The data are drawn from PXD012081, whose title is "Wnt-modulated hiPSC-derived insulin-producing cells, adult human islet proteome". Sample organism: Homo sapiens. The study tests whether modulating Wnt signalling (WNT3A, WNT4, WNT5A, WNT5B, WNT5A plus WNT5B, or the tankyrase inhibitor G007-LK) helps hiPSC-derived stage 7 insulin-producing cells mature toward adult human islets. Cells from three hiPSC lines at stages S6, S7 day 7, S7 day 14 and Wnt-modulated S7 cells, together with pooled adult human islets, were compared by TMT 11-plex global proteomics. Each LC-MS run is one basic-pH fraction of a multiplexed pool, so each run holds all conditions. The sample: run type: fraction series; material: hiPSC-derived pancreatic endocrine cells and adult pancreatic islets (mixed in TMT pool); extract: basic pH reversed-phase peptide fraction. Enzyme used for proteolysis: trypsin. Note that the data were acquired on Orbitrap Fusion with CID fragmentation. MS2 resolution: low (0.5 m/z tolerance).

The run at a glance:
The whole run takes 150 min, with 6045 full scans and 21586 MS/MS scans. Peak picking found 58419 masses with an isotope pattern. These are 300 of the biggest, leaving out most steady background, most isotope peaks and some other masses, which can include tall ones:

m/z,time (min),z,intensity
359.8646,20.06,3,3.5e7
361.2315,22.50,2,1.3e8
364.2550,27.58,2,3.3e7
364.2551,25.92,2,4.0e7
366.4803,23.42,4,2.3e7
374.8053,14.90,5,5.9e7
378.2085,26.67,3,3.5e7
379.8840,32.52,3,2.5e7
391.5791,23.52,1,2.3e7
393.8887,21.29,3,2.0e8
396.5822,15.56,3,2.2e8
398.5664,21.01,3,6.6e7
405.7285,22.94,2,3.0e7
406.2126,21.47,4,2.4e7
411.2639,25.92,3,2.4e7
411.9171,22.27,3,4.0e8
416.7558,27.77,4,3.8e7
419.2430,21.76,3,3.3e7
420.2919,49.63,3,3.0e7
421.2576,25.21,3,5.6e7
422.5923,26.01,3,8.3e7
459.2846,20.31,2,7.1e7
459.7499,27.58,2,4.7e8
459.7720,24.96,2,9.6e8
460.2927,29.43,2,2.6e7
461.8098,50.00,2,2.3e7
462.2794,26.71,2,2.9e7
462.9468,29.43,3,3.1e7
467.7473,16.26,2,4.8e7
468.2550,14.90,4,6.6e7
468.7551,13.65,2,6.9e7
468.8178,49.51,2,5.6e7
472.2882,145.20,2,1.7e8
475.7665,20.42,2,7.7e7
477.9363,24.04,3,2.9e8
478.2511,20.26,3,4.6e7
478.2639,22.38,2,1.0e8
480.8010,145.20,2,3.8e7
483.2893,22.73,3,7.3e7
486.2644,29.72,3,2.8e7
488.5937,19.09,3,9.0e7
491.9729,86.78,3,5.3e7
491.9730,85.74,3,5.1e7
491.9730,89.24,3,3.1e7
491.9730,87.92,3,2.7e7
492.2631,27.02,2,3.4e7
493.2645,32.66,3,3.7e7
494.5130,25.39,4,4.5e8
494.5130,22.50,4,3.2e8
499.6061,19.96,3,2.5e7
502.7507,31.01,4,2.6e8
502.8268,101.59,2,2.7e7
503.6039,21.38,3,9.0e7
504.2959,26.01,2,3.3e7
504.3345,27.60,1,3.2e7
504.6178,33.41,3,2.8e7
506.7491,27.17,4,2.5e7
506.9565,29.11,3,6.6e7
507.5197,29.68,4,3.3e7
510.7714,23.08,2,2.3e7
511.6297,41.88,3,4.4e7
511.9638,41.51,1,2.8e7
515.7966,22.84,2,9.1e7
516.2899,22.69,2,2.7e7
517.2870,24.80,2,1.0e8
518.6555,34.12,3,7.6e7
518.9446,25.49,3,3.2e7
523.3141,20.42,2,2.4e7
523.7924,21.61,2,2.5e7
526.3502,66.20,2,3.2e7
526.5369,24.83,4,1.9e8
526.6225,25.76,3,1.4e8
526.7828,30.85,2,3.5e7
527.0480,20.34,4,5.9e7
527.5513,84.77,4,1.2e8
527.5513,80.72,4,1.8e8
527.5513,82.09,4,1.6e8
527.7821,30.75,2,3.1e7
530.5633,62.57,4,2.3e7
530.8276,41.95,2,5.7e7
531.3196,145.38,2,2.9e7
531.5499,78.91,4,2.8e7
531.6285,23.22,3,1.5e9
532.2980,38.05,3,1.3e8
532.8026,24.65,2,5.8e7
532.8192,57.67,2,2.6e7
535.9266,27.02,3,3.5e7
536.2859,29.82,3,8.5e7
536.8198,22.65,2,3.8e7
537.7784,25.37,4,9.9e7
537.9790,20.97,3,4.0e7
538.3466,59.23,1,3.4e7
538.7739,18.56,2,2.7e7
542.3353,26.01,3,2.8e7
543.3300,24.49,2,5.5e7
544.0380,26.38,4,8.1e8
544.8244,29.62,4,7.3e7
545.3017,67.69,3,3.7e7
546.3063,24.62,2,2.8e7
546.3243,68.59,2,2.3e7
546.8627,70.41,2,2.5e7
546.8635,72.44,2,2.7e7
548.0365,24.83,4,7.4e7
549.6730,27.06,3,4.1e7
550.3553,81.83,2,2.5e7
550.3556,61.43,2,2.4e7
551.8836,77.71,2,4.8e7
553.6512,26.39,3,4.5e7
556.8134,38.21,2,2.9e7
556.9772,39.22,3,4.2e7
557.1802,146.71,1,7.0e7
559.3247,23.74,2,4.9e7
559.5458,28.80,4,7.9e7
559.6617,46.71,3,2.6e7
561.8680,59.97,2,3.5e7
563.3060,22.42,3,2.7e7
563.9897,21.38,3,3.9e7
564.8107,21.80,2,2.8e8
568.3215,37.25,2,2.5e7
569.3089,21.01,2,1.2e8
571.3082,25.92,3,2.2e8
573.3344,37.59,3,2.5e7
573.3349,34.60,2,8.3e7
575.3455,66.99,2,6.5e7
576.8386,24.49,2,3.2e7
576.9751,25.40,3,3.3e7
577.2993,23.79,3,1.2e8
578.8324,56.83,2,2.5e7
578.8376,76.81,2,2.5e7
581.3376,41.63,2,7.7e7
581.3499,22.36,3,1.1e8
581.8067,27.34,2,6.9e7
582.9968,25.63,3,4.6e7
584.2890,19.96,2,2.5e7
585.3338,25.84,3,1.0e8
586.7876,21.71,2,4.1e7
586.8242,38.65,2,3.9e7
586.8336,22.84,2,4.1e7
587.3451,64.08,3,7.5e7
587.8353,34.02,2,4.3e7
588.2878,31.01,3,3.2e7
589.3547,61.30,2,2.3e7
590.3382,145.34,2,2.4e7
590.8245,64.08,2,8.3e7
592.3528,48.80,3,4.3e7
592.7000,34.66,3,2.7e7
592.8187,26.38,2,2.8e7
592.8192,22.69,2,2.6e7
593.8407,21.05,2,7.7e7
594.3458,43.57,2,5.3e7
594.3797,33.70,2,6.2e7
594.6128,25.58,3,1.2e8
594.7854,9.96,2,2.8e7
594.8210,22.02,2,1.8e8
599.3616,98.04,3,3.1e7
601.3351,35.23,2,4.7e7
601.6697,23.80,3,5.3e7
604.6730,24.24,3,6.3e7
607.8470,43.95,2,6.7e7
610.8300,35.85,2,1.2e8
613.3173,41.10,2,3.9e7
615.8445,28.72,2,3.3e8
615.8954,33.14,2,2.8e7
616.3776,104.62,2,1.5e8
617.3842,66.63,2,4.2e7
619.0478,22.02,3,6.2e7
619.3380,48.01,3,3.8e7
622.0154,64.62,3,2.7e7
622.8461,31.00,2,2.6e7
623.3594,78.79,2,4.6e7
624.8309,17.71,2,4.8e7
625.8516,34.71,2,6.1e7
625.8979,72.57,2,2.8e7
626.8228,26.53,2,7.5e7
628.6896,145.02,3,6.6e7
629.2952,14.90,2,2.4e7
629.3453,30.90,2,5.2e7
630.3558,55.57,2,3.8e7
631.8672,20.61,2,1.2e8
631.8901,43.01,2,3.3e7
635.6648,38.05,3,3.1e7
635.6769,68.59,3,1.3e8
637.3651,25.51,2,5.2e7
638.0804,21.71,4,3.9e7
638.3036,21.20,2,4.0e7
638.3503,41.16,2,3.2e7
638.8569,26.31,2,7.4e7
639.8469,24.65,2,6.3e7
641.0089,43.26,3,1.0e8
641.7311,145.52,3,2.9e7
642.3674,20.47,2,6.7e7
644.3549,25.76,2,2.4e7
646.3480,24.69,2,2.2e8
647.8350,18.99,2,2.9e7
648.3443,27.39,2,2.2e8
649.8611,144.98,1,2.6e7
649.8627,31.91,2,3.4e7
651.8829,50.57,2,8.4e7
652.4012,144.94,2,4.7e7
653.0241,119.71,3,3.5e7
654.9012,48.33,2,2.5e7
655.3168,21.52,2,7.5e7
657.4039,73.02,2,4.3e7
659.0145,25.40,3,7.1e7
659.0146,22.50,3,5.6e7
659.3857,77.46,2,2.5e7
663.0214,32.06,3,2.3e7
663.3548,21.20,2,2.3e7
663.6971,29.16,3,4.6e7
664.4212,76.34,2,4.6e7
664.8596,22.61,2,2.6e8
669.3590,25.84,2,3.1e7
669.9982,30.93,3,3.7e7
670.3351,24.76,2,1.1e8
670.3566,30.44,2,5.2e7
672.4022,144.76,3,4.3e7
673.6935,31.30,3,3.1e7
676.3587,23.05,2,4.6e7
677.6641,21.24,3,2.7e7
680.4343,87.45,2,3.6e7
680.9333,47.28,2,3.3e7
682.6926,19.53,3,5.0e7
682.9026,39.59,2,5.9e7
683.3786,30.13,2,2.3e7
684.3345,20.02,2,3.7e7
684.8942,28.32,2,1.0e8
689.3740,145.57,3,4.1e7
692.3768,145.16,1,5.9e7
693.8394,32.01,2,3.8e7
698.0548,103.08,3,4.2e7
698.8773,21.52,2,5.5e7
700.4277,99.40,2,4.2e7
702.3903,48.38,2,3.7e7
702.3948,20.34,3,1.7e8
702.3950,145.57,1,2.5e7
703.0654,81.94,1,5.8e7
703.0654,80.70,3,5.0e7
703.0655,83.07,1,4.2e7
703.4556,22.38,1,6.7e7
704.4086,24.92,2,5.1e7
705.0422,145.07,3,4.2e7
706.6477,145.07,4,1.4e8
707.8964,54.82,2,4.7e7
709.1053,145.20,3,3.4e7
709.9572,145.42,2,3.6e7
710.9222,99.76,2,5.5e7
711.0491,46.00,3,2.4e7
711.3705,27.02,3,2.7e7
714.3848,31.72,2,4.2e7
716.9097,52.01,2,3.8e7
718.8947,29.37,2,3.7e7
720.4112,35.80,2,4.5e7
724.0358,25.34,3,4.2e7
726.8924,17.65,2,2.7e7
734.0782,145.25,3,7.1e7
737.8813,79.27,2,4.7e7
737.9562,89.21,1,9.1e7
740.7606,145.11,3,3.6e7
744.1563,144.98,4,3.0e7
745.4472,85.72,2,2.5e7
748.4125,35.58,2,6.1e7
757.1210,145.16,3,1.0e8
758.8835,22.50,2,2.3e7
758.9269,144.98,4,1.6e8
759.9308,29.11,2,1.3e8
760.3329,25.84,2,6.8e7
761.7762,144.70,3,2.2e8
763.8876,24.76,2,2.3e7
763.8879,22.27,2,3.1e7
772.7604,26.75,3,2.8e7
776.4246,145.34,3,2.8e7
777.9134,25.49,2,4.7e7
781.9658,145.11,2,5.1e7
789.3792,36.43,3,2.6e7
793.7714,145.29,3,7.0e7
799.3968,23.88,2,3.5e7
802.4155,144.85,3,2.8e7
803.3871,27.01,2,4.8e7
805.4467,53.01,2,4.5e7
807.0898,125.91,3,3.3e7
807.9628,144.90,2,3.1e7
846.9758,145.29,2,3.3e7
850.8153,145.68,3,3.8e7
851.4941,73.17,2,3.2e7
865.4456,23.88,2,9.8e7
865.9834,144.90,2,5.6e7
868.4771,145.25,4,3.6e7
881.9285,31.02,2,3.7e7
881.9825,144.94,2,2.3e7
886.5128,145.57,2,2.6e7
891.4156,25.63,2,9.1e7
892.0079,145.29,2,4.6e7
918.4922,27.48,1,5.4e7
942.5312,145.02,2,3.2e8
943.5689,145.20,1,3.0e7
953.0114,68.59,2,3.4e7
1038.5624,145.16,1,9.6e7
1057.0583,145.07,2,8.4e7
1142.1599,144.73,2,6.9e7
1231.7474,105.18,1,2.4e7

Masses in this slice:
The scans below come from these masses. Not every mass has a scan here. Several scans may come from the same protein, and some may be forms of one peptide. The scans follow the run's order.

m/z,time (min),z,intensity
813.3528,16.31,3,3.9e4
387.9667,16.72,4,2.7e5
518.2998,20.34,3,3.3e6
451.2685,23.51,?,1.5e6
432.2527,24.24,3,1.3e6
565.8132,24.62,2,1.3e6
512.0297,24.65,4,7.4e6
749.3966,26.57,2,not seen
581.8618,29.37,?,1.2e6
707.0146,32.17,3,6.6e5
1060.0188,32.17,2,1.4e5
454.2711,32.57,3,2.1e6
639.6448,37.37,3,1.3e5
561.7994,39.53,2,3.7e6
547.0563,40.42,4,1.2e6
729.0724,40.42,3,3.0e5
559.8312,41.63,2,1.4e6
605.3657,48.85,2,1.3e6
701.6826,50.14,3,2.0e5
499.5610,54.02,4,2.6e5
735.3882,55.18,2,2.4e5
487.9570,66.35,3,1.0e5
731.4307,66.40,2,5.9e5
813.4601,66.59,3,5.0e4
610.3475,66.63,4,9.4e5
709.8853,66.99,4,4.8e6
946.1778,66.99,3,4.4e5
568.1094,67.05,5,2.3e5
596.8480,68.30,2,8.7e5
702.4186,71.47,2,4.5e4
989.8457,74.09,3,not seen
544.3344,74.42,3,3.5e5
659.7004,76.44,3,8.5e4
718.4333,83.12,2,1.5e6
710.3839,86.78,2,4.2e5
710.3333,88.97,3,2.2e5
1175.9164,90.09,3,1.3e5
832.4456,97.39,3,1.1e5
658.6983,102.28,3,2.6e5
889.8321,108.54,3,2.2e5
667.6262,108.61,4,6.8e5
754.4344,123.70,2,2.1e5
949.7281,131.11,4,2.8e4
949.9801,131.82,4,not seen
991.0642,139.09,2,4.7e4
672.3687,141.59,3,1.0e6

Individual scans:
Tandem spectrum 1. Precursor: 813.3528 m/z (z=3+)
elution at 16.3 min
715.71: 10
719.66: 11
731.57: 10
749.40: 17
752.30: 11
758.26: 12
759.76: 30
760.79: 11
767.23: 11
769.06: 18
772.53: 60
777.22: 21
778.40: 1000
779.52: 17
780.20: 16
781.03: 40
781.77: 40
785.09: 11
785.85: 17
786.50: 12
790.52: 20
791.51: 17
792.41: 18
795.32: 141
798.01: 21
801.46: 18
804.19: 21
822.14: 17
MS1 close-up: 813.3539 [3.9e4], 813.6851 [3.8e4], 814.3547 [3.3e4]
Likeliest peptide: unknown

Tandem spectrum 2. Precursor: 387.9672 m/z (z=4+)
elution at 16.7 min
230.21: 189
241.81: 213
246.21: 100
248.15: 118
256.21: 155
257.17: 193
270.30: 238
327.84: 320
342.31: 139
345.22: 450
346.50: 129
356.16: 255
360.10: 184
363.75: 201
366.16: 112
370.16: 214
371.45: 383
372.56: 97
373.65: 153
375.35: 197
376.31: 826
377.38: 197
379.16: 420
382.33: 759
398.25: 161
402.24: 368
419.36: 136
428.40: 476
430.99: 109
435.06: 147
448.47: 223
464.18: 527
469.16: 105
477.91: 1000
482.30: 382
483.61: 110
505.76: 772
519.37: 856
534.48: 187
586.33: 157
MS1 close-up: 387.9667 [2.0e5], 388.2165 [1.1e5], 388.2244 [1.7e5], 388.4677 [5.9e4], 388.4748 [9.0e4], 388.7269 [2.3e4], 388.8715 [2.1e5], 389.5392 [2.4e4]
Likeliest peptide: (tmt)-TAHDSNVLHVAR (confidence 0.99)
From: WD repeat-containing protein 41 (WDR41, Q9HAD4)
Annotation: 246.21 = y2, 345.22 = y3, 482.30 = y4, 448.47 = y8(2+), 505.76 = y9(2+), 402.24 = b2, 327.84 = b4(2+), 371.45 = b5(2+), 428.40 = b6(2+), 477.91 = b7(2+), 534.48 = b8(2+), 464.18 = y4-18, 270.30 = b3(2+) or y7(3+)

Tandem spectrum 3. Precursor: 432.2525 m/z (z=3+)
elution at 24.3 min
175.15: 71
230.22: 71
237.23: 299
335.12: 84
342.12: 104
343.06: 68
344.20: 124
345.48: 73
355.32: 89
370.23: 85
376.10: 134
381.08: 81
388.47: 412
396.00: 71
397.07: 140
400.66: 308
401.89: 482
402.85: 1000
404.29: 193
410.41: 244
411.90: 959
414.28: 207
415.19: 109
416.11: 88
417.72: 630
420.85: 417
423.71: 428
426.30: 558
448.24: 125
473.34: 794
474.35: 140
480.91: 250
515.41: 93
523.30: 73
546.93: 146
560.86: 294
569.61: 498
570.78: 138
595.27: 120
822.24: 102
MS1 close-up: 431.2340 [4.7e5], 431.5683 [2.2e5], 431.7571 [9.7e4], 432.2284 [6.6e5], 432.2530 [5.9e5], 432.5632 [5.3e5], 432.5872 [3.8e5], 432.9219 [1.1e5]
Likeliest peptide: not identified

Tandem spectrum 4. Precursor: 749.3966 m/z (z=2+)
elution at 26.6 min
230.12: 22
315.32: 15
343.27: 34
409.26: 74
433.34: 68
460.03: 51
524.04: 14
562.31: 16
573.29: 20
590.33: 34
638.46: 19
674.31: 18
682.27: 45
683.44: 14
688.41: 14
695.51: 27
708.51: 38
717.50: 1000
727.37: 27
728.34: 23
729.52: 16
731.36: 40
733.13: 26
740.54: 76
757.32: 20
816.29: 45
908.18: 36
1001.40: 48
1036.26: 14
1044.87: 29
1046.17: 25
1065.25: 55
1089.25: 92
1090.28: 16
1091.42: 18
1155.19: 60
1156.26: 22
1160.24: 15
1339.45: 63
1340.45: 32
Likeliest peptide: (tmt)-LTETM(ox)EDGK(tmt) (confidence 0.90)
From: DNA-directed RNA polymerase III subunit RPC3 (POLR3C, Q9BUI4)
Annotation: 433.34 = y2, 343.27 = b1, 573.29 = b3, 674.31 = b4, 1065.25 = b7, 908.18 = y6-17, 740.54 = p-18(2+)

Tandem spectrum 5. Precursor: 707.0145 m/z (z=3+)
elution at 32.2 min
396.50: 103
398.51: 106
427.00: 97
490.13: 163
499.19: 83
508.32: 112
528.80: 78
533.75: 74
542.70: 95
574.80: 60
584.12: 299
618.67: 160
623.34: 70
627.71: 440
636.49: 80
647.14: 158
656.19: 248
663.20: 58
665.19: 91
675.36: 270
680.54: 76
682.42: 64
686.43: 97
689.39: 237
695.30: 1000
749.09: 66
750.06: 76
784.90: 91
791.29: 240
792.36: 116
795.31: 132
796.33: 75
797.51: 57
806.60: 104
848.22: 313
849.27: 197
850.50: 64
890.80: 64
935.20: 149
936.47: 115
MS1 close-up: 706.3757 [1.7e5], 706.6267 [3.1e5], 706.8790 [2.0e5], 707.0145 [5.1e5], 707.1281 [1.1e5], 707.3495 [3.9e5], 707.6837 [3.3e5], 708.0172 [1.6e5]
Likeliest peptide: (tmt)-SGPGPGLGSGSTSGPADSVM(ox)R (confidence 0.90)
From: Microtubule-associated protein 6 (MAP6, Q96JE9)
Annotation: 791.29 = y7, 848.22 = y8, 935.20 = y9, 663.20 = y14(2+), 795.31 = b7, 499.19 = b10(2+), 542.70 = b11(2+), 806.60 = b17(2+), 627.71 = b13-18(2+), 665.19 = b14(2+) or b6-17, 792.36 = y7 isotope, 849.27 = y8 isotope

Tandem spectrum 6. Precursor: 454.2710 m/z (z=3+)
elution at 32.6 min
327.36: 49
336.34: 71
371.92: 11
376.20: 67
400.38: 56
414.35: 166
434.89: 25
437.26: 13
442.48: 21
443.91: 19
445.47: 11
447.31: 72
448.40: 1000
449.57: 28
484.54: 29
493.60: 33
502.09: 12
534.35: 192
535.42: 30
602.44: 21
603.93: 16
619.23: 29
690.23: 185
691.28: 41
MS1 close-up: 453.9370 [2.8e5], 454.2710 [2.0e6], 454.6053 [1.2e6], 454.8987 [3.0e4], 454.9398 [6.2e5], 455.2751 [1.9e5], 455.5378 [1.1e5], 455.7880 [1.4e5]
Likeliest peptide: (tmt)-EFLAHSAK(tmt) (confidence 0.99)
From: THO complex subunit 3 (THOC3, Q96J01)
Annotation: 376.20 = y1, 447.31 = y2, 534.35 = y3, 336.34 = y4(2+), 619.23 = b3, 690.23 = b4, 414.35 = b5(2+), 448.40 = p-18(3+), 535.42 = y3 isotope, 691.28 = b4 isotope

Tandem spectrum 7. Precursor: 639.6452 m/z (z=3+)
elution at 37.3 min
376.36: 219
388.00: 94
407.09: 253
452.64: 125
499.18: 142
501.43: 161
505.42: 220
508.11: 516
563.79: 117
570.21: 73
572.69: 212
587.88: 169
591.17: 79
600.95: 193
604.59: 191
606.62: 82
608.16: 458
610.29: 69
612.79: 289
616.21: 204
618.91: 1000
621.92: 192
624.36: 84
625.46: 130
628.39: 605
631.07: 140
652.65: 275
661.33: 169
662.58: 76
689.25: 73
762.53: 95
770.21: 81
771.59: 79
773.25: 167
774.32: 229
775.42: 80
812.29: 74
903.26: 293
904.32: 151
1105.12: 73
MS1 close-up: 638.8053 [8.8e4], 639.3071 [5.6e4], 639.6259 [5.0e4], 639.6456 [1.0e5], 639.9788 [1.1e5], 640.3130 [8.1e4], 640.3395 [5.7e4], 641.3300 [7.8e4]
Likeliest peptide: (tmt)-TAVC(cam)IEN(deam)SC(cam)M(ox)EK(tmt) (confidence 0.85)
From: Periostin (POSTN, Q15063)
Annotation: 376.36 = y1, 505.42 = y2, 652.65 = y3, 812.29 = y4, 407.09 = y4(2+), 508.11 = y6(2+), 572.69 = y7(2+), 628.39 = y8(2+), 501.43 = b3, 661.33 = b4, 774.32 = b5, 388.00 = b5(2+), 452.64 = b6(2+), 771.59 = b11(2+), 624.36 = b9-18(2+), 762.53 = b11-18(2+), 775.42 = b5 isotope

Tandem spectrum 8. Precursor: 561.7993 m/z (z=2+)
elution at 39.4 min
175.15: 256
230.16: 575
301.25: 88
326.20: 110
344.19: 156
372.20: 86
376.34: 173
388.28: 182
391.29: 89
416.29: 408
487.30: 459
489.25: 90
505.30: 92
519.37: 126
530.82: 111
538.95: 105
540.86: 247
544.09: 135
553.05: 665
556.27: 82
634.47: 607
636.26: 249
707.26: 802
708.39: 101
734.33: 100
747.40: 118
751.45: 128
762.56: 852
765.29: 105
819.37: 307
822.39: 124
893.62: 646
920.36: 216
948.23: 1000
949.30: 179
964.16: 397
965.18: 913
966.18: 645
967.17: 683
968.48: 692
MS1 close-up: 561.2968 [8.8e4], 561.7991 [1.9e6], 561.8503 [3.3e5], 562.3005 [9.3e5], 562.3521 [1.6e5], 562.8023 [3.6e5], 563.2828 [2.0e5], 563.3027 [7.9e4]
Likeliest peptide: (tmt)-WAFQGER (confidence 0.99)
From: Mevalonate kinase (MVK, Q03426)
Annotation: 175.15 = y1, 489.25 = y4, 636.26 = y5, 707.26 = y6, 416.29 = b1, 487.30 = b2, 634.47 = b3, 762.56 = b4, 819.37 = b5, 344.19 = y3-17, 388.28 = a1, 553.05 = p-18(2+), 708.39 = y6 isotope

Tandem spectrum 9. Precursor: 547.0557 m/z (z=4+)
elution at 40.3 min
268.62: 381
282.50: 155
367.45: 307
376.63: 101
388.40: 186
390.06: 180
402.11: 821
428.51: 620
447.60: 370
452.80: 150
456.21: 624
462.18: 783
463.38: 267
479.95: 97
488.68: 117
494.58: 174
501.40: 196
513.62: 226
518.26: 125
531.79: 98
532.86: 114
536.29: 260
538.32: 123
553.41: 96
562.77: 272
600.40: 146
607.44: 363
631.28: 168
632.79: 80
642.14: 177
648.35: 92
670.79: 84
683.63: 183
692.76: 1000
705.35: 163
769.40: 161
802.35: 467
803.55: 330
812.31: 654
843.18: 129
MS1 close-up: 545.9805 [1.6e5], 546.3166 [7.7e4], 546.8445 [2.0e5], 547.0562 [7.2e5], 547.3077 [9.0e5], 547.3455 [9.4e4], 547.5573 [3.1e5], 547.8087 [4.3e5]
Likeliest peptide: (tmt)-HPVSC(cam)K(tmt)DTPGFIVNR (confidence 0.99)
From: Hydroxyacyl-coenzyme A dehydrogenase, mitochondrial (HADH, Q16836)
Annotation: 388.40 = y3, 501.40 = y4, 648.35 = y5, 705.35 = y6, 802.35 = y7, 402.11 = y7(2+), 812.31 = y12(2+), 607.44 = y14(3+), 367.45 = b1, 282.50 = b3(2+), 642.14 = b7(2+), 428.51 = b7(3+), 692.76 = b8(2+), 462.18 = b8(3+), 494.58 = b9(3+), 769.40 = b10(2+), 513.62 = b10(3+), 843.18 = b11(2+), 600.40 = b12(3+), 683.63 = b8-18(2+)

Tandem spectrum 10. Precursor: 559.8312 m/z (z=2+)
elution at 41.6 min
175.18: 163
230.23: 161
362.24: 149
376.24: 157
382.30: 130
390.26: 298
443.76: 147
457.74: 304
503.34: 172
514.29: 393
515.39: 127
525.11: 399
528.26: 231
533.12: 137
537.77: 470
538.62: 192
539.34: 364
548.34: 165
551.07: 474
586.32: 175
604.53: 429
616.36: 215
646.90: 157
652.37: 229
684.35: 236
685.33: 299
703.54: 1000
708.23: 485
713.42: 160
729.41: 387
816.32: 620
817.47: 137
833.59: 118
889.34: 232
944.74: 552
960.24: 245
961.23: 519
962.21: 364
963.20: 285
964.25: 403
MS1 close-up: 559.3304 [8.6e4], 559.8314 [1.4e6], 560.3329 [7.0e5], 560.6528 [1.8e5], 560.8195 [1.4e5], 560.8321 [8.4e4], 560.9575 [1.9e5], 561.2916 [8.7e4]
Likeliest peptide: (tmt)-C(cam)LTVLQR (confidence 0.99)
From: WD repeat-containing protein 41 (WDR41, Q9HAD4)
Annotation: 175.18 = y1, 616.36 = y5, 729.41 = y6, 390.26 = b1, 503.34 = b2, 604.53 = b3, 703.54 = b4, 816.32 = b5, 944.74 = b6, 586.32 = b3-18, 685.33 = b4-18, 362.24 = a1, 551.07 = p-18(2+), 817.47 = b5 isotope

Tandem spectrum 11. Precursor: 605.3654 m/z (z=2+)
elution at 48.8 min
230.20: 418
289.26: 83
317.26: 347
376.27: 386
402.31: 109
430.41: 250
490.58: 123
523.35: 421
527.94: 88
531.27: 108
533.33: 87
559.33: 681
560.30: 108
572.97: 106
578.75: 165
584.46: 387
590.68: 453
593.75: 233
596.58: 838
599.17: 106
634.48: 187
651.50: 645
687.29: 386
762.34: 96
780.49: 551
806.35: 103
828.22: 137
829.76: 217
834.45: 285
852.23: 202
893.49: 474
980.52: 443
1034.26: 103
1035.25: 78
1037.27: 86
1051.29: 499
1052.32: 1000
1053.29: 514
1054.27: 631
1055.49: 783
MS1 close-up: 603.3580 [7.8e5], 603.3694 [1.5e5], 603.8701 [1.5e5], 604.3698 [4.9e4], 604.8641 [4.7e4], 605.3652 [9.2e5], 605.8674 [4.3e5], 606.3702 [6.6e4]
Likeliest peptide: (tmt)-LSEAGFK(tmt) (confidence 0.30); else (tmt)-SLEAGFK(tmt) (confidence 0.15)
From: WD repeat-containing protein 47 (WDR47, O94967), if the peptide is right
Annotation, assuming the first: 376.27 = y1, 523.35 = y2, 651.50 = y4, 780.49 = y5, 430.41 = b2, 559.33 = b3, 687.29 = b5, 834.45 = b6, 762.34 = y5-18, 402.31 = a2, 531.27 = a3, 596.58 = p-18(2+), 560.30 = b3 isotope

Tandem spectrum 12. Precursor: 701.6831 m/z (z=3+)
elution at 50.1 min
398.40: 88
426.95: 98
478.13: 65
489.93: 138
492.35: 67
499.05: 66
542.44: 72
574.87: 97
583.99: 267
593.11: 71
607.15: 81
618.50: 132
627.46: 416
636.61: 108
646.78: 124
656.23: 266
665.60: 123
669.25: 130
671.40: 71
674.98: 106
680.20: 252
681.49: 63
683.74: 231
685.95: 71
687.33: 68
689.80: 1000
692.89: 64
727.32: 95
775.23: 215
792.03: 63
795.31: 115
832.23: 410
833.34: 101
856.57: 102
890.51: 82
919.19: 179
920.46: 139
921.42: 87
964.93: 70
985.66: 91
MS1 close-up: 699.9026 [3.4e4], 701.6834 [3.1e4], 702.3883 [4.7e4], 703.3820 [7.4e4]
Against scan 5, the neutral mass is about 15.99 Da lighter. Shared peaks include that scan's b7 and b11(2+). Moved by the same mass: scan 5's y7 to 775.23, y8 to 832.23, y9 to 919.19.
Likeliest peptide: (tmt)-SGPGPGLGSGSTSGPADSVMR (confidence 0.90)
From: Microtubule-associated protein 6 (MAP6, Q96JE9)
Annotation: 492.35 = y4, 607.15 = y5, 775.23 = y7, 832.23 = y8, 919.19 = y9, 795.31 = b7, 542.44 = b11(2+), 636.61 = b13(2+), 964.93 = b20(2+), 489.93 = b10-18(2+), 627.46 = b13-18(2+), 890.51 = b19-18(2+), 833.34 = y8 isotope

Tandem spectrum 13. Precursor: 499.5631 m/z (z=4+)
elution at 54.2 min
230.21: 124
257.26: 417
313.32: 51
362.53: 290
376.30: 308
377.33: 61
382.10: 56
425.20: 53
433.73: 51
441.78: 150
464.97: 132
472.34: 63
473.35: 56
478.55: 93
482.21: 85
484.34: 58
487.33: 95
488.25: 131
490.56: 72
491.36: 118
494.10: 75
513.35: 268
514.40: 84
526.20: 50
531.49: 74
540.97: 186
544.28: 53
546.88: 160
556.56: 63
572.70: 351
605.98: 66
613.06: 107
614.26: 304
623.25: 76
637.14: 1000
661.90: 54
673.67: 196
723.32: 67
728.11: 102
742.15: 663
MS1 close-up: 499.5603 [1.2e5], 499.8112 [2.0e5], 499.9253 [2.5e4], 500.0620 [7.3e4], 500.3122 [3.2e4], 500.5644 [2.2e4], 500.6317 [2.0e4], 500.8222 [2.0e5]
Likeliest peptide: (tmt)-VSQELK(tmt)EPLHK(tmt) (confidence 0.99)
From: Bcl-2-like protein 13 (BCL2L13, Q9BXK5)
Annotation: 376.30 = y1, 513.35 = y2, 257.26 = y2(2+), 723.32 = y4, 362.53 = y4(2+), 661.90 = y7(2+), 441.78 = y7(3+), 544.28 = b3, 572.70 = b6(2+), 637.14 = b7(2+), 742.15 = b9(2+), 540.97 = b10(3+), 377.33 = y1 isotope, 514.40 = y2 isotope

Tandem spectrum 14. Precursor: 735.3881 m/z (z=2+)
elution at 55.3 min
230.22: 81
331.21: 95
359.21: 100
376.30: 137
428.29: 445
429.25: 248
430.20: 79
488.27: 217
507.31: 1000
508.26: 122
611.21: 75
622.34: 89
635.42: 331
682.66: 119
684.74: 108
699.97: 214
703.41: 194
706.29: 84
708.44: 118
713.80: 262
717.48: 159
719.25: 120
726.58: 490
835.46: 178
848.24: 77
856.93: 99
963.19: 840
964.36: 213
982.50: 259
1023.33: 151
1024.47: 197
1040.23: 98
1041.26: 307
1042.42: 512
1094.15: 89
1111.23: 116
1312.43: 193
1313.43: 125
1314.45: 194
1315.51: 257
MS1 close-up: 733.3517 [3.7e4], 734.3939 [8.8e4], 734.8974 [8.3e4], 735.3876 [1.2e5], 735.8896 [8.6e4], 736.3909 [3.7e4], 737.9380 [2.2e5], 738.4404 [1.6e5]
Likeliest peptide: (tmt)-EEFVNDMK(tmt) (confidence 0.99)
From: Chromatin remodeling regulator CECR2 (CECR2, Q9BXF3)
Annotation: 376.30 = y1, 507.31 = y2, 622.34 = y3, 835.46 = y5, 982.50 = y6, 359.21 = b1, 488.27 = b2, 635.42 = b3, 848.24 = b5, 331.21 = a1, 726.58 = p-18(2+), 508.26 = y2 isotope

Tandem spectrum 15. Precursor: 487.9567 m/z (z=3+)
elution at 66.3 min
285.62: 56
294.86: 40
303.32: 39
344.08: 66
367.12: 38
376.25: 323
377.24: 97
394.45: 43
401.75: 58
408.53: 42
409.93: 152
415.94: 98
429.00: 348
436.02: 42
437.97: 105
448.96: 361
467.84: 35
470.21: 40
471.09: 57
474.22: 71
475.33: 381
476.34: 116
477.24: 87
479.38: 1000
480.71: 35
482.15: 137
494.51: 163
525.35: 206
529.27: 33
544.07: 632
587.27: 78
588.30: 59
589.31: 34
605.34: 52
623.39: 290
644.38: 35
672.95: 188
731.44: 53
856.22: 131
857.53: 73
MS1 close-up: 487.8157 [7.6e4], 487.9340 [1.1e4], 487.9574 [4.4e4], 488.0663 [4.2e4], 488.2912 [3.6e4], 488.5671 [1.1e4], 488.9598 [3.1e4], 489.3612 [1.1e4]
Likeliest peptide: (tmt)-DIEEASLVK(tmt) (confidence 0.95)
From: Neurofilament medium polypeptide (NEFM, P07197)
Annotation: 376.25 = y1, 475.33 = y2, 587.27 = b3, 437.97 = b6(2+), 494.51 = b7(2+), 544.07 = b8(2+), 429.00 = b6-18(2+), 482.15 = p-18(3+), 377.24 = y1 isotope, 476.34 = y2 isotope

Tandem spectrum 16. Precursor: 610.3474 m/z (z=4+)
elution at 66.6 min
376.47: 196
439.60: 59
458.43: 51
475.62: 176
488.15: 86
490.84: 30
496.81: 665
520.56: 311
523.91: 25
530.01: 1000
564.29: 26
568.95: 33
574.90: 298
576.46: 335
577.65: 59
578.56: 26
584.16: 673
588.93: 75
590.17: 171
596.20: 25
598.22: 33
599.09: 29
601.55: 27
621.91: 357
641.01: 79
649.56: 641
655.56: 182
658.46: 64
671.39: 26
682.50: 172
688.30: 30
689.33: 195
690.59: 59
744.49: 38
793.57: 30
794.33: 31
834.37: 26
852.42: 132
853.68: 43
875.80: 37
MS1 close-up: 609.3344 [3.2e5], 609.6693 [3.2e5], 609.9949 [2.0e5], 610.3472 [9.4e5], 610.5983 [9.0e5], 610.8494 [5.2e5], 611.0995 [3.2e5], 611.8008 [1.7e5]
Likeliest peptide: (tmt)-K(tmt)GSAGDGFHGDVYLTVK(tmt) (confidence 0.99)
From: DNA ligase 3 (LIG3, P49916)
Annotation: 376.47 = y1, 475.62 = y2, 576.46 = y3, 689.33 = y4, 852.42 = y5, 488.15 = b6(2+), 590.17 = b8(2+), 658.46 = b9(2+), 744.49 = b11(2+), 496.81 = b11(3+), 530.01 = b12(3+), 584.16 = b13(3+), 655.56 = b15(3+), 621.91 = b14(3+) or y9-18(2+), 577.65 = y3 isotope

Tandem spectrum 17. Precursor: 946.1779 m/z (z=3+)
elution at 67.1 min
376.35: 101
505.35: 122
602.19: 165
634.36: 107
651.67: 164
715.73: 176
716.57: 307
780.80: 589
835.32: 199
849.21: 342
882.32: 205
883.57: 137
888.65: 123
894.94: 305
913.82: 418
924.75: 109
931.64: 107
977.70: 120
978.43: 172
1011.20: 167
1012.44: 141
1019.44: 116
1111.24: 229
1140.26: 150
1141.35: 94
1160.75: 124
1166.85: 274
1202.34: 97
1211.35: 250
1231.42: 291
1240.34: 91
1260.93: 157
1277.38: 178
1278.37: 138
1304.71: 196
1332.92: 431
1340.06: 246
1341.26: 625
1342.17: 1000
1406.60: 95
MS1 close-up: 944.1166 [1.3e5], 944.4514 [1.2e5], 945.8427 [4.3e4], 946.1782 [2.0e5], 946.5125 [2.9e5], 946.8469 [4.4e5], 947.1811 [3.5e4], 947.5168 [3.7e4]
Likeliest peptide: (tmt)-SVTVTQK(tmt)VEEHEETFEEK(tmt) (confidence 0.99)
From: Neurofilament medium polypeptide (NEFM, P07197)
Annotation: 505.35 = y2, 634.36 = y3, 882.32 = y5, 1011.20 = y6, 1140.26 = y7, 1277.38 = y8, 1406.60 = y9, 1111.24 = y14(2+), 1160.75 = y15(2+), 1211.35 = y16(2+), 1260.93 = y17(2+), 602.19 = b7(2+), 651.67 = b8(2+), 715.73 = b9(2+), 780.80 = b10(2+), 849.21 = b11(2+), 913.82 = b12(2+), 978.43 = b13(2+), 1166.85 = b16(2+), 1231.42 = b17(2+), 1019.44 = b14-18(2+), 1141.35 = y7 isotope, 1278.37 = y8 isotope

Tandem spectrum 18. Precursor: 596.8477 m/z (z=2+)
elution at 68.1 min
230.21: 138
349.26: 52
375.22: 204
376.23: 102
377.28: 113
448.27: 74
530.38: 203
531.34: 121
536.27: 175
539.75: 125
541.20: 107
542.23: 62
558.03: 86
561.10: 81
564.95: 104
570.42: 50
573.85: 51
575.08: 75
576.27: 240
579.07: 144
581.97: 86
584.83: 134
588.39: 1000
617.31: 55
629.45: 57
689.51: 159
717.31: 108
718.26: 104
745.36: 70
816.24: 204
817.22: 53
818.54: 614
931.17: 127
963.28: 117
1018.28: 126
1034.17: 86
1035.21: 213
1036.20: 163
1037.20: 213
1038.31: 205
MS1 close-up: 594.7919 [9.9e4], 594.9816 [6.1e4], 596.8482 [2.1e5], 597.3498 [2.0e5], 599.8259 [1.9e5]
Likeliest peptide: (tmt)-FAQLELSR (confidence 0.99)
From: Protein arginine N-methyltransferase 6 (PRMT6, Q96LA8)
Annotation: 375.22 = y3, 617.31 = y5, 745.36 = y6, 816.24 = y7, 377.28 = b1, 448.27 = b2, 576.27 = b3, 689.51 = b4, 818.54 = b5, 349.26 = a1, 817.22 = y7 isotope

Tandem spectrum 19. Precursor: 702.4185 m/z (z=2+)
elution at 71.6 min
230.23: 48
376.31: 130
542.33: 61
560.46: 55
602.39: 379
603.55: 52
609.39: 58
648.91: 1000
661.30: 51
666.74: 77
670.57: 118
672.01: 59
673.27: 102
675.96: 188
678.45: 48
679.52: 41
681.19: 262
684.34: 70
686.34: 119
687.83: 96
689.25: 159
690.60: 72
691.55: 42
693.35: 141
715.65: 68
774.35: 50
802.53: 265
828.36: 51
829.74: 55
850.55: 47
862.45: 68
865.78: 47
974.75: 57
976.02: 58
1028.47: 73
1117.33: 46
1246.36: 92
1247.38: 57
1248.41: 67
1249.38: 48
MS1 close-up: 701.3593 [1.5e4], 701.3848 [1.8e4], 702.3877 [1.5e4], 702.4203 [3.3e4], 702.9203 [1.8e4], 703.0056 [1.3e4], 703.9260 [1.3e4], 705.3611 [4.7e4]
Likeliest peptide: (tmt)-GPSAFIPEK(tmt) (confidence 0.99)
From: Sestrin-3 (SESN3, P58005)
Annotation: 376.31 = y1, 602.39 = y3, 715.65 = y4, 862.45 = y5, 542.33 = b4, 689.25 = b5, 802.53 = b6, 1028.47 = b8, 693.35 = p-18(2+), 603.55 = y3 isotope

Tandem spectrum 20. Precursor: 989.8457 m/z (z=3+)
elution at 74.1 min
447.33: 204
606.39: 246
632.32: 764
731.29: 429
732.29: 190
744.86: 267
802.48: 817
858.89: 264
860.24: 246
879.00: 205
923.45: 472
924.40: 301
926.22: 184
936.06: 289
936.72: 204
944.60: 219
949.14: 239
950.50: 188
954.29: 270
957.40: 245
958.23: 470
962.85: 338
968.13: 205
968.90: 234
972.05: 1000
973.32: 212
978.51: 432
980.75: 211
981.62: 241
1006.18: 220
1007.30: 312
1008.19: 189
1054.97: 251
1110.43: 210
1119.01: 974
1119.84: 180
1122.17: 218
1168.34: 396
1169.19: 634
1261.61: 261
Likeliest peptide: (tmt)-TSRPENAIIYNNNEDFQ(deam)VGQAK(tmt) (confidence 0.55); else (tmt)-TSRPENAIIYNN(deam)NEDFQVGQAK(tmt) (confidence 0.25)
From: Transketolase (TKT, P29401), if the peptide is right
Annotation, assuming the first: 447.33 = y2, 632.32 = y4, 731.29 = y5, 860.24 = y6, 1007.30 = y7, 879.00 = y13(2+), 606.39 = b9(2+), 744.86 = b11(2+), 858.89 = b13(2+), 923.45 = b14(2+), 980.75 = b15(2+), 1054.97 = b16(2+), 1119.01 = b17(2+), 1168.34 = b18(2+), 972.05 = b15-18(2+), 957.40 = a7, 732.29 = y5 isotope, 1008.19 = y7 isotope

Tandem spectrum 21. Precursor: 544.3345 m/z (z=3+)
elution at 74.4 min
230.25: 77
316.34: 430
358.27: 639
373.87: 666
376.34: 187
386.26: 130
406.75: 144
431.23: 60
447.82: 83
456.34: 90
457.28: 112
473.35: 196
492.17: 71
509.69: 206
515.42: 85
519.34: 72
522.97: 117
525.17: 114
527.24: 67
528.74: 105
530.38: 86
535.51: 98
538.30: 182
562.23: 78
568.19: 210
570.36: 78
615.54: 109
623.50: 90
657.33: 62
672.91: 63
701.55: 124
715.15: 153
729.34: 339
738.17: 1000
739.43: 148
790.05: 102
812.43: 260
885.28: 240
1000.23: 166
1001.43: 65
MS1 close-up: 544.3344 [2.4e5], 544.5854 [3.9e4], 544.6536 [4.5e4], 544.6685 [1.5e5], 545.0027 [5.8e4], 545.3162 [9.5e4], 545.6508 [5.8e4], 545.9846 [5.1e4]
Likeliest peptide: (tmt)-GVALSLDDVK(tmt)R (confidence 0.99)
From: Acid-sensing ion channel 1 (ASIC1, P78348)
Annotation: 316.34 = y3(2+), 373.87 = y4(2+), 431.23 = y5(2+), 623.50 = y9(2+), 672.91 = y10(2+), 457.28 = b3, 570.36 = b4, 657.33 = b5, 885.28 = b7, 358.27 = a2, 729.34 = b10(2+) or y4-17, 538.30 = p-18(3+)

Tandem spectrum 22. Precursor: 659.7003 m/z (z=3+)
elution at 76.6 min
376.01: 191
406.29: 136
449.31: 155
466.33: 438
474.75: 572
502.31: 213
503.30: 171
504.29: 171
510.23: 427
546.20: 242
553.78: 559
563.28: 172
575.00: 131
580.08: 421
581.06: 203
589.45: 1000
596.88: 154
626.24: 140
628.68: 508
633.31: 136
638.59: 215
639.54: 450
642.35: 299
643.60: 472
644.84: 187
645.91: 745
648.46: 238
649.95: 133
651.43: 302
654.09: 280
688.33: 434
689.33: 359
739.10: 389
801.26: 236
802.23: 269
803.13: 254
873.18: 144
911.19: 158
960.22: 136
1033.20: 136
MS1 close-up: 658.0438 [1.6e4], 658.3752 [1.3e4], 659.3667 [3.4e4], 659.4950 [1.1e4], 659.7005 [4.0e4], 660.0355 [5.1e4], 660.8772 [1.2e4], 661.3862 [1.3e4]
Likeliest peptide: (tmt)-RVYAVEASAIWQQAR (confidence 0.99)
From: Protein arginine N-methyltransferase 6 (PRMT6, Q96LA8)
Annotation: 502.31 = y4, 688.33 = y5, 801.26 = y6, 648.46 = b3, 474.75 = b6(2+), 510.23 = b7(2+), 553.78 = b8(2+), 580.08 = y10(2+) or b9-18(2+), 654.09 = p-18(3+)

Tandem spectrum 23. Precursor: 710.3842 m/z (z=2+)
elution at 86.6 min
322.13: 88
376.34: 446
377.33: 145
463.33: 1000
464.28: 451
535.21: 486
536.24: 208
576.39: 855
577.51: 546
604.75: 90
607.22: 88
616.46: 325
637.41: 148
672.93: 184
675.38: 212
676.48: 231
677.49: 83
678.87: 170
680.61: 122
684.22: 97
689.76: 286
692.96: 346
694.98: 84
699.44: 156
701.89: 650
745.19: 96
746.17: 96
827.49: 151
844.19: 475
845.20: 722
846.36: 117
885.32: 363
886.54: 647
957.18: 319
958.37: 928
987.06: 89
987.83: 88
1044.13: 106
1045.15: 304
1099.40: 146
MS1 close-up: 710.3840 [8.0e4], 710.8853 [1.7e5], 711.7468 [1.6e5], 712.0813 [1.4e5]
Likeliest peptide: (ac)-M(ox)EDTPLVISK(tmt) (confidence 0.99)
From: Proteasome assembly chaperone 3 (PSMG3, Q9BT73)
Annotation: 376.34 = y1, 463.33 = y2, 576.39 = y3, 675.38 = y4, 885.32 = y6, 535.21 = b4, 745.19 = b6, 844.19 = b7, 957.18 = b8, 377.33 = y1 isotope, 536.24 = b4 isotope

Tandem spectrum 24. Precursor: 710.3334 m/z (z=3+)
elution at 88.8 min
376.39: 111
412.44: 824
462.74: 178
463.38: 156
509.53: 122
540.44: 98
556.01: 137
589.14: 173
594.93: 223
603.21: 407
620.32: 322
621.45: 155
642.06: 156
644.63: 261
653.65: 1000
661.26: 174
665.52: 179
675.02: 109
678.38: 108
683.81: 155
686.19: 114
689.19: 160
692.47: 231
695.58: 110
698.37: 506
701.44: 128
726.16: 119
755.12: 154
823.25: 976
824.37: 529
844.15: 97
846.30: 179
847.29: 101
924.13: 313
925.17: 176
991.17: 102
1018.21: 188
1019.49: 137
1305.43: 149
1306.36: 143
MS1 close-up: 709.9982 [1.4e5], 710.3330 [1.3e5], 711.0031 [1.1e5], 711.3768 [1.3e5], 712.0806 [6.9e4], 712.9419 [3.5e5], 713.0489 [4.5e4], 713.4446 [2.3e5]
Likeliest peptide: (tmt)-LNYPEN(deam)GWTPGEDSYR as its M+1 isotope (confidence 0.60); else (tmt)-LN(deam)YPENGWTPGEDSYR as its M+1 isotope (confidence 0.05)
From: Neuropilin-1 (NRP1, O14786), if the peptide is right
Annotation, assuming the first: 726.16 = y6, 823.25 = y7, 412.44 = y7(2+), 924.13 = y8, 462.74 = y8(2+), 556.01 = y9(2+), 642.06 = y11(2+), 755.12 = y13(2+), 620.32 = b3, 846.30 = b5, 1018.21 = b7, 1305.43 = b9, 653.65 = b9(2+), 689.19 = a4, 603.21 = b8(2+) or b3-17, 621.45 = b3 isotope, 824.37 = y7 isotope, 847.29 = b5 isotope, 925.17 = y8 isotope, 1306.36 = b9 isotope

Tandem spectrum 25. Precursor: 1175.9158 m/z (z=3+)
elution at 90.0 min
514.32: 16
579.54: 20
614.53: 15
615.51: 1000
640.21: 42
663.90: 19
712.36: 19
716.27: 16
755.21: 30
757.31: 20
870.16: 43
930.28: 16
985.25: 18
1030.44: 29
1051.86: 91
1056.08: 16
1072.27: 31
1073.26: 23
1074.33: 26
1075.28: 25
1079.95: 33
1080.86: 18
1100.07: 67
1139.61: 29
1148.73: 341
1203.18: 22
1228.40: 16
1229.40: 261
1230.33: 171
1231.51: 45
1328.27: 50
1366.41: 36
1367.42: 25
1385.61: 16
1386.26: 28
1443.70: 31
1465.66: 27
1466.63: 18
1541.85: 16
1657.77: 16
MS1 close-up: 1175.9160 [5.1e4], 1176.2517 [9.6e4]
Likeliest peptide: (tmt)-GGAVGGEK(tmt)DPPPPGTQGVVYFADDDNTYSR as its M+1 isotope (confidence 0.90)
From: Galactosylgalactosylxylosylprotein 3-beta-glucuronosyltransferase 3 (B3GAT3, O94766)
Annotation: 640.21 = y5, 755.21 = y6, 870.16 = y7, 1203.18 = y10, 1366.41 = y11, 1465.66 = y12, 1051.86 = y19(2+), 1100.07 = y20(2+), 1148.73 = y21(2+), 757.31 = b7, 1229.40 = b9, 615.51 = b9(2+), 1030.44 = b18(2+), 1079.95 = b19(2+), 1328.27 = b23(2+), 1443.70 = b25(2+), 1139.61 = y21-18(2+), 1230.33 = b9 isotope, 1367.42 = y11 isotope, 1466.63 = y12 isotope

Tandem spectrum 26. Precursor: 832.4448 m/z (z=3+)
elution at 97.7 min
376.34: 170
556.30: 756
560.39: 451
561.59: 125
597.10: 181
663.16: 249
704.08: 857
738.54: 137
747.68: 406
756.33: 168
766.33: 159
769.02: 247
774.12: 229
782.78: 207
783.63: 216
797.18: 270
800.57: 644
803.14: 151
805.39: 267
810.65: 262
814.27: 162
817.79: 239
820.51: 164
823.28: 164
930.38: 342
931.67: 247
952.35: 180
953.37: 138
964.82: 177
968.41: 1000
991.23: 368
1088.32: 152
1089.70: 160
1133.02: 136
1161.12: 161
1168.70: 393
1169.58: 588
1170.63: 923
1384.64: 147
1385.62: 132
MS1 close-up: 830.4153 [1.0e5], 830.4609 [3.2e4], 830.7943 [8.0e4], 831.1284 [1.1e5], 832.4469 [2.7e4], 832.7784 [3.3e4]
Likeliest peptide: not identified

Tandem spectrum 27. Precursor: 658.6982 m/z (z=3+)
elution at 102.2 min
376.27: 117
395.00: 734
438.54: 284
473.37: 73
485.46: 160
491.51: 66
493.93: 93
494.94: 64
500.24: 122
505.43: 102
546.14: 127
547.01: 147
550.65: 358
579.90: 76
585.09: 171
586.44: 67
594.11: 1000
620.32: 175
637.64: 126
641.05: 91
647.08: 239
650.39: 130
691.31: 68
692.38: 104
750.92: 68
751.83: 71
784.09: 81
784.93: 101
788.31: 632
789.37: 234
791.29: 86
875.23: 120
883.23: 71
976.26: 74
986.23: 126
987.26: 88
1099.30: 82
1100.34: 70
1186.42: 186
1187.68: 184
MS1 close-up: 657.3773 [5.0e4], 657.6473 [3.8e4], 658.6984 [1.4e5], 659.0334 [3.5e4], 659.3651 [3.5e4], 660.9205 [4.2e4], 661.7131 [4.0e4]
Likeliest peptide: (tmt)-GVVTN(deam)GLDLSPADEK(tmt) (confidence 0.90)
From: Neurofilament medium polypeptide (NEFM, P07197)
Annotation: 376.27 = y1, 505.43 = y2, 620.32 = y3, 691.31 = y4, 788.31 = y5, 395.00 = y5(2+), 875.23 = y6, 637.64 = y10(2+), 586.44 = b4, 493.93 = b8(2+), 550.65 = b9(2+), 1186.42 = b10, 594.11 = b10(2+), 789.37 = y5 isotope

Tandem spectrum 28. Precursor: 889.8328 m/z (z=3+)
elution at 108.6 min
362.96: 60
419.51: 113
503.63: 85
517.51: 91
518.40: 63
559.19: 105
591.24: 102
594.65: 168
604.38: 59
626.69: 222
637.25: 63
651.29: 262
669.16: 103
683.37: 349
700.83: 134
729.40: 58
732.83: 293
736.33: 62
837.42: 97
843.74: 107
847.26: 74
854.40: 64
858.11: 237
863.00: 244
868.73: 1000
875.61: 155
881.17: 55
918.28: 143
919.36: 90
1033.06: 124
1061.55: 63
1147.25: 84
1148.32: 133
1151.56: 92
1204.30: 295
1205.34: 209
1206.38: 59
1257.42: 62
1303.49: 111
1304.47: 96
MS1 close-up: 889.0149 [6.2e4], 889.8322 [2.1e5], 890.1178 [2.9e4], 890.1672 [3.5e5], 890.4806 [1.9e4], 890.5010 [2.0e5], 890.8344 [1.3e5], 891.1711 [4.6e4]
Likeliest peptide: (tmt)-HK(tmt)IPVM(ox)ALVGNDAGWTQISR (confidence 0.99)
From: 2-hydroxyacyl-CoA lyase 2 (ILVBL, A1L0T0)
Annotation: 847.26 = y7, 918.28 = y8, 1204.30 = y11, 1303.49 = y12, 1151.56 = y19(2+), 837.42 = b3, 591.24 = b6(2+), 683.37 = b8(2+), 732.83 = b9(2+), 875.61 = b12(2+), 517.51 = b5(2+) or y9(2+), 626.69 = b7(2+) or b14(3+), 1147.25 = b17(2+) or y10, 919.36 = y8 isotope, 1205.34 = y11 isotope, 1304.47 = y12 isotope

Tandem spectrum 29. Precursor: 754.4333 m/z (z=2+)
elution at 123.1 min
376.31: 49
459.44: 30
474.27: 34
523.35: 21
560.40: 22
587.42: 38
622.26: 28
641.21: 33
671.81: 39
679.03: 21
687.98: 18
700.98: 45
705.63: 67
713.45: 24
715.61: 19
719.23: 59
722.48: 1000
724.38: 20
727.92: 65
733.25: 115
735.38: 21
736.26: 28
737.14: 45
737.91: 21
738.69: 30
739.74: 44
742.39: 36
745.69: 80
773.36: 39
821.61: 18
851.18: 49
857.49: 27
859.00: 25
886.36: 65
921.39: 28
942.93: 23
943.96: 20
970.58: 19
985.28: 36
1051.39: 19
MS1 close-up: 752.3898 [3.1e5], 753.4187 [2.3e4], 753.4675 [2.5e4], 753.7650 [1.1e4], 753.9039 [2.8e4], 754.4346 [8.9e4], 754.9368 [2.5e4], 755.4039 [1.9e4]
Likeliest peptide: (tmt)-DELWLVM(ox)K(tmt) (confidence 0.90)
From: Serine/threonine-protein kinase OSR1 (OXSR1, O95747) (or a close relative)
Annotation: 376.31 = y1, 523.35 = y2, 622.26 = y3, 735.38 = y4, 921.39 = y5, 474.27 = b2, 587.42 = b3, 773.36 = b4, 886.36 = b5

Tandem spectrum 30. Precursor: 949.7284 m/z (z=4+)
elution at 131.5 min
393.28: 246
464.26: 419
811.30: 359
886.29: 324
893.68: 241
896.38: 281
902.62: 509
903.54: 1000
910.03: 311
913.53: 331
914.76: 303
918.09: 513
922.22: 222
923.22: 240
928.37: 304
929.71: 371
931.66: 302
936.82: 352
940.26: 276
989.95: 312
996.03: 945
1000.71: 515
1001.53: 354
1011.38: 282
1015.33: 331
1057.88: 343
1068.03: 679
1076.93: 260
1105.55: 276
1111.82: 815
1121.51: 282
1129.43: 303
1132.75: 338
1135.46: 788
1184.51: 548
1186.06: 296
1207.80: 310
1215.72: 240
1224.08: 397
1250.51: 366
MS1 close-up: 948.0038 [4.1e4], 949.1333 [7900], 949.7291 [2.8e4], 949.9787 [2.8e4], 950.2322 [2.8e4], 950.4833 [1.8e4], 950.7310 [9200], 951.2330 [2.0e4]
Likeliest peptide: (tmt)-GDEQQVESM(ox)TPK(tmt)PVLQEENNQESFIAFAR (confidence 0.90)
From: Elongation factor-like GTPase 1 (EFL1, Q7Z2Z2)
Annotation: 393.28 = y3, 464.26 = y4, 811.30 = y7, 940.26 = y8, 1224.08 = y19(2+), 886.29 = b6, 1015.33 = b7, 1000.71 = b14(2+), 1057.88 = b15(2+), 1121.51 = b16(2+), 1186.06 = b17(2+), 1250.51 = b18(2+), 923.22 = y8-17

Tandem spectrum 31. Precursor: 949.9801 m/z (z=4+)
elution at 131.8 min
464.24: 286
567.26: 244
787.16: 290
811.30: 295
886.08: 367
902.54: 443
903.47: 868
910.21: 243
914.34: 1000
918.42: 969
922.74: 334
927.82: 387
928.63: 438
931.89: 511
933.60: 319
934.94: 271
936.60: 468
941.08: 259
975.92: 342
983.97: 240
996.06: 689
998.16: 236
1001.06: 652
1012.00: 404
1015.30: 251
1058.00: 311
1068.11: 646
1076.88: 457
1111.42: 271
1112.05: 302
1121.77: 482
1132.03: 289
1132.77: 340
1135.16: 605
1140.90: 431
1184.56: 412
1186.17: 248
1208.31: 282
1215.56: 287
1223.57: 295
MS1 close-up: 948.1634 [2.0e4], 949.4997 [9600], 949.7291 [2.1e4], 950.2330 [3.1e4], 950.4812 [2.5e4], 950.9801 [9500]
Likeliest peptide: (tmt)-GDEQQVESM(ox)TPK(tmt)PVLQEENNQESFIAFAR as its M+1 isotope (confidence 0.80); else (tmt)-GDEQQVESMTP(ox)K(tmt)PVLQEENNQESFIAFAR as its M+1 isotope (confidence 0.05)
From: Elongation factor-like GTPase 1 (EFL1, Q7Z2Z2)
Annotation, assuming the first: 464.24 = y4, 811.30 = y7, 1223.57 = y19(2+), 927.82 = y22(3+), 787.16 = b5, 1015.30 = b7, 1001.06 = b14(2+), 1058.00 = b15(2+), 1121.77 = b16(2+), 1186.17 = b17(2+)

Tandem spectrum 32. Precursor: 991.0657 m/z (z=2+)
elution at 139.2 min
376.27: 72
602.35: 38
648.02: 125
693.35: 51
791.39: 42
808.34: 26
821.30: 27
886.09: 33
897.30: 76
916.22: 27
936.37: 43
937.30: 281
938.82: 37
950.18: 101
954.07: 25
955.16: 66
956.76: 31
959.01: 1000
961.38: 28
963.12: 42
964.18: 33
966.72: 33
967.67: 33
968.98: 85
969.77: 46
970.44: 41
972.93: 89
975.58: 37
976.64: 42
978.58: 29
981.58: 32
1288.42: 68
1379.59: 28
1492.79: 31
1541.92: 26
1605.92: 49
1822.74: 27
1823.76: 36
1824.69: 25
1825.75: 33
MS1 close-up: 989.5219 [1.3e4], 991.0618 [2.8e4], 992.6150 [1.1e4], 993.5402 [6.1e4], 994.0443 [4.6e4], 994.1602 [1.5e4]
Likeliest peptide: (tmt)-LM(ox)TSSTNNWVLIK(tmt) (confidence 0.90)
From: AP-3 complex subunit delta-1 (AP3D1, O14617)
Annotation: 376.27 = y1, 602.35 = y3, 1379.59 = b10, 1492.79 = b11, 1605.92 = b12

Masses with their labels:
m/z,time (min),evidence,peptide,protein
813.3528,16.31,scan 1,unassigned,-
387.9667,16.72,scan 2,(tmt)-TAHDSNVLHVAR,WDR41
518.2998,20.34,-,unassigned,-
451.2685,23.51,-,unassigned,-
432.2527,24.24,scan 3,unassigned,-
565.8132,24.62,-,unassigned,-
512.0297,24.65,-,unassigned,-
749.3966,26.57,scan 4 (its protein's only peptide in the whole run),(tmt)-LTETM(ox)EDGK(tmt),POLR3C (rests on one peptide)
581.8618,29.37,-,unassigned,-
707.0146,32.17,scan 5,(tmt)-SGPGPGLGSGSTSGPADSVM(ox)R,MAP6
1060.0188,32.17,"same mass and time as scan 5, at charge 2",(tmt)-SGPGPGLGSGSTSGPADSVM(ox)R,MAP6
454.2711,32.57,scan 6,(tmt)-EFLAHSAK(tmt),THOC3
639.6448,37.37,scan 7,(tmt)-TAVC(cam)IEN(deam)SC(cam)M(ox)EK(tmt),POSTN
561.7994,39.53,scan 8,(tmt)-WAFQGER,MVK
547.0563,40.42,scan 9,(tmt)-HPVSC(cam)K(tmt)DTPGFIVNR,HADH
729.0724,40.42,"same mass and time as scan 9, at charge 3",(tmt)-HPVSC(cam)K(tmt)DTPGFIVNR,HADH
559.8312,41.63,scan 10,(tmt)-C(cam)LTVLQR,WDR41
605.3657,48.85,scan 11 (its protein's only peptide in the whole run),(tmt)-LSEAGFK(tmt) (only a guess),"WDR47, if the peptide is right (rests on one peptide)"
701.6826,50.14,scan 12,(tmt)-SGPGPGLGSGSTSGPADSVMR,MAP6
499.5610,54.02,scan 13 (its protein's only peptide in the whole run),(tmt)-VSQELK(tmt)EPLHK(tmt),BCL2L13 (rests on one peptide)
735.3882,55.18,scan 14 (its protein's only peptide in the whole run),(tmt)-EEFVNDMK(tmt),CECR2 (rests on one peptide)
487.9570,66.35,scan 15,(tmt)-DIEEASLVK(tmt),NEFM
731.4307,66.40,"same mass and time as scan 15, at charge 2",(tmt)-DIEEASLVK(tmt),NEFM
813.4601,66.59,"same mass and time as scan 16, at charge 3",(tmt)-K(tmt)GSAGDGFHGDVYLTVK(tmt),LIG3
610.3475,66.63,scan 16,(tmt)-K(tmt)GSAGDGFHGDVYLTVK(tmt),LIG3
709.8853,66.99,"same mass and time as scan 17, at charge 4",(tmt)-SVTVTQK(tmt)VEEHEETFEEK(tmt),NEFM
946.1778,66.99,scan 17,(tmt)-SVTVTQK(tmt)VEEHEETFEEK(tmt),NEFM
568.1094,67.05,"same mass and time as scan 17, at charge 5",(tmt)-SVTVTQK(tmt)VEEHEETFEEK(tmt),NEFM
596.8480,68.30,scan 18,(tmt)-FAQLELSR,PRMT6
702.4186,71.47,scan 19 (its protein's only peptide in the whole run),(tmt)-GPSAFIPEK(tmt),SESN3 (rests on one peptide)
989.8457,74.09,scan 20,(tmt)-TSRPENAIIYNNNEDFQ(deam)VGQAK(tmt) (uncertain),"TKT, if the peptide is right"
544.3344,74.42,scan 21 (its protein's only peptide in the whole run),(tmt)-GVALSLDDVK(tmt)R,ASIC1 (rests on one peptide)
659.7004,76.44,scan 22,(tmt)-RVYAVEASAIWQQAR,PRMT6
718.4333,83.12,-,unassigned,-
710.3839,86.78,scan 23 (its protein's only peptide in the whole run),(ac)-M(ox)EDTPLVISK(tmt),PSMG3 (rests on one peptide)
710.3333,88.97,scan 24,(tmt)-LNYPEN(deam)GWTPGEDSYR as its M+1 isotope (uncertain),"NRP1, if the peptide is right"
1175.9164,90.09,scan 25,(tmt)-GGAVGGEK(tmt)DPPPPGTQGVVYFADDDNTYSR as its M+1 isotope,B3GAT3
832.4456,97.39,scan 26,unassigned,-
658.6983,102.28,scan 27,(tmt)-GVVTN(deam)GLDLSPADEK(tmt),NEFM
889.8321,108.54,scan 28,(tmt)-HK(tmt)IPVM(ox)ALVGNDAGWTQISR,ILVBL
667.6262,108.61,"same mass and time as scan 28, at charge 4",(tmt)-HK(tmt)IPVM(ox)ALVGNDAGWTQISR,ILVBL
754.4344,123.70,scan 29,(tmt)-DELWLVM(ox)K(tmt),OXSR1 (or a close relative)
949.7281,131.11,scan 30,(tmt)-GDEQQVESM(ox)TPK(tmt)PVLQEENNQESFIAFAR,EFL1
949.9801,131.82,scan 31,(tmt)-GDEQQVESM(ox)TPK(tmt)PVLQEENNQESFIAFAR as its M+1 isotope (site uncertain),EFL1
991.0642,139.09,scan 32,(tmt)-LM(ox)TSSTNNWVLIK(tmt),AP3D1
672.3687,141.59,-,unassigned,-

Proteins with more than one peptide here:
- Scans 2 and 10: 2 peptides of WD repeat-containing protein 41 (WDR41, Q9HAD4). These scans cover residues 138-144 and 320-331 of its 459 residues.
- Scans 15, 17 and 27: 3 peptides of Neurofilament medium polypeptide (NEFM, P07197). These scans cover residues 209-217, 828-842 and 876-893 of its 916 residues.
- Scans 18 and 22: 2 peptides of Protein arginine N-methyltransferase 6 (PRMT6, Q96LA8). These scans cover residues 107-121 and 253-260 of its 375 residues.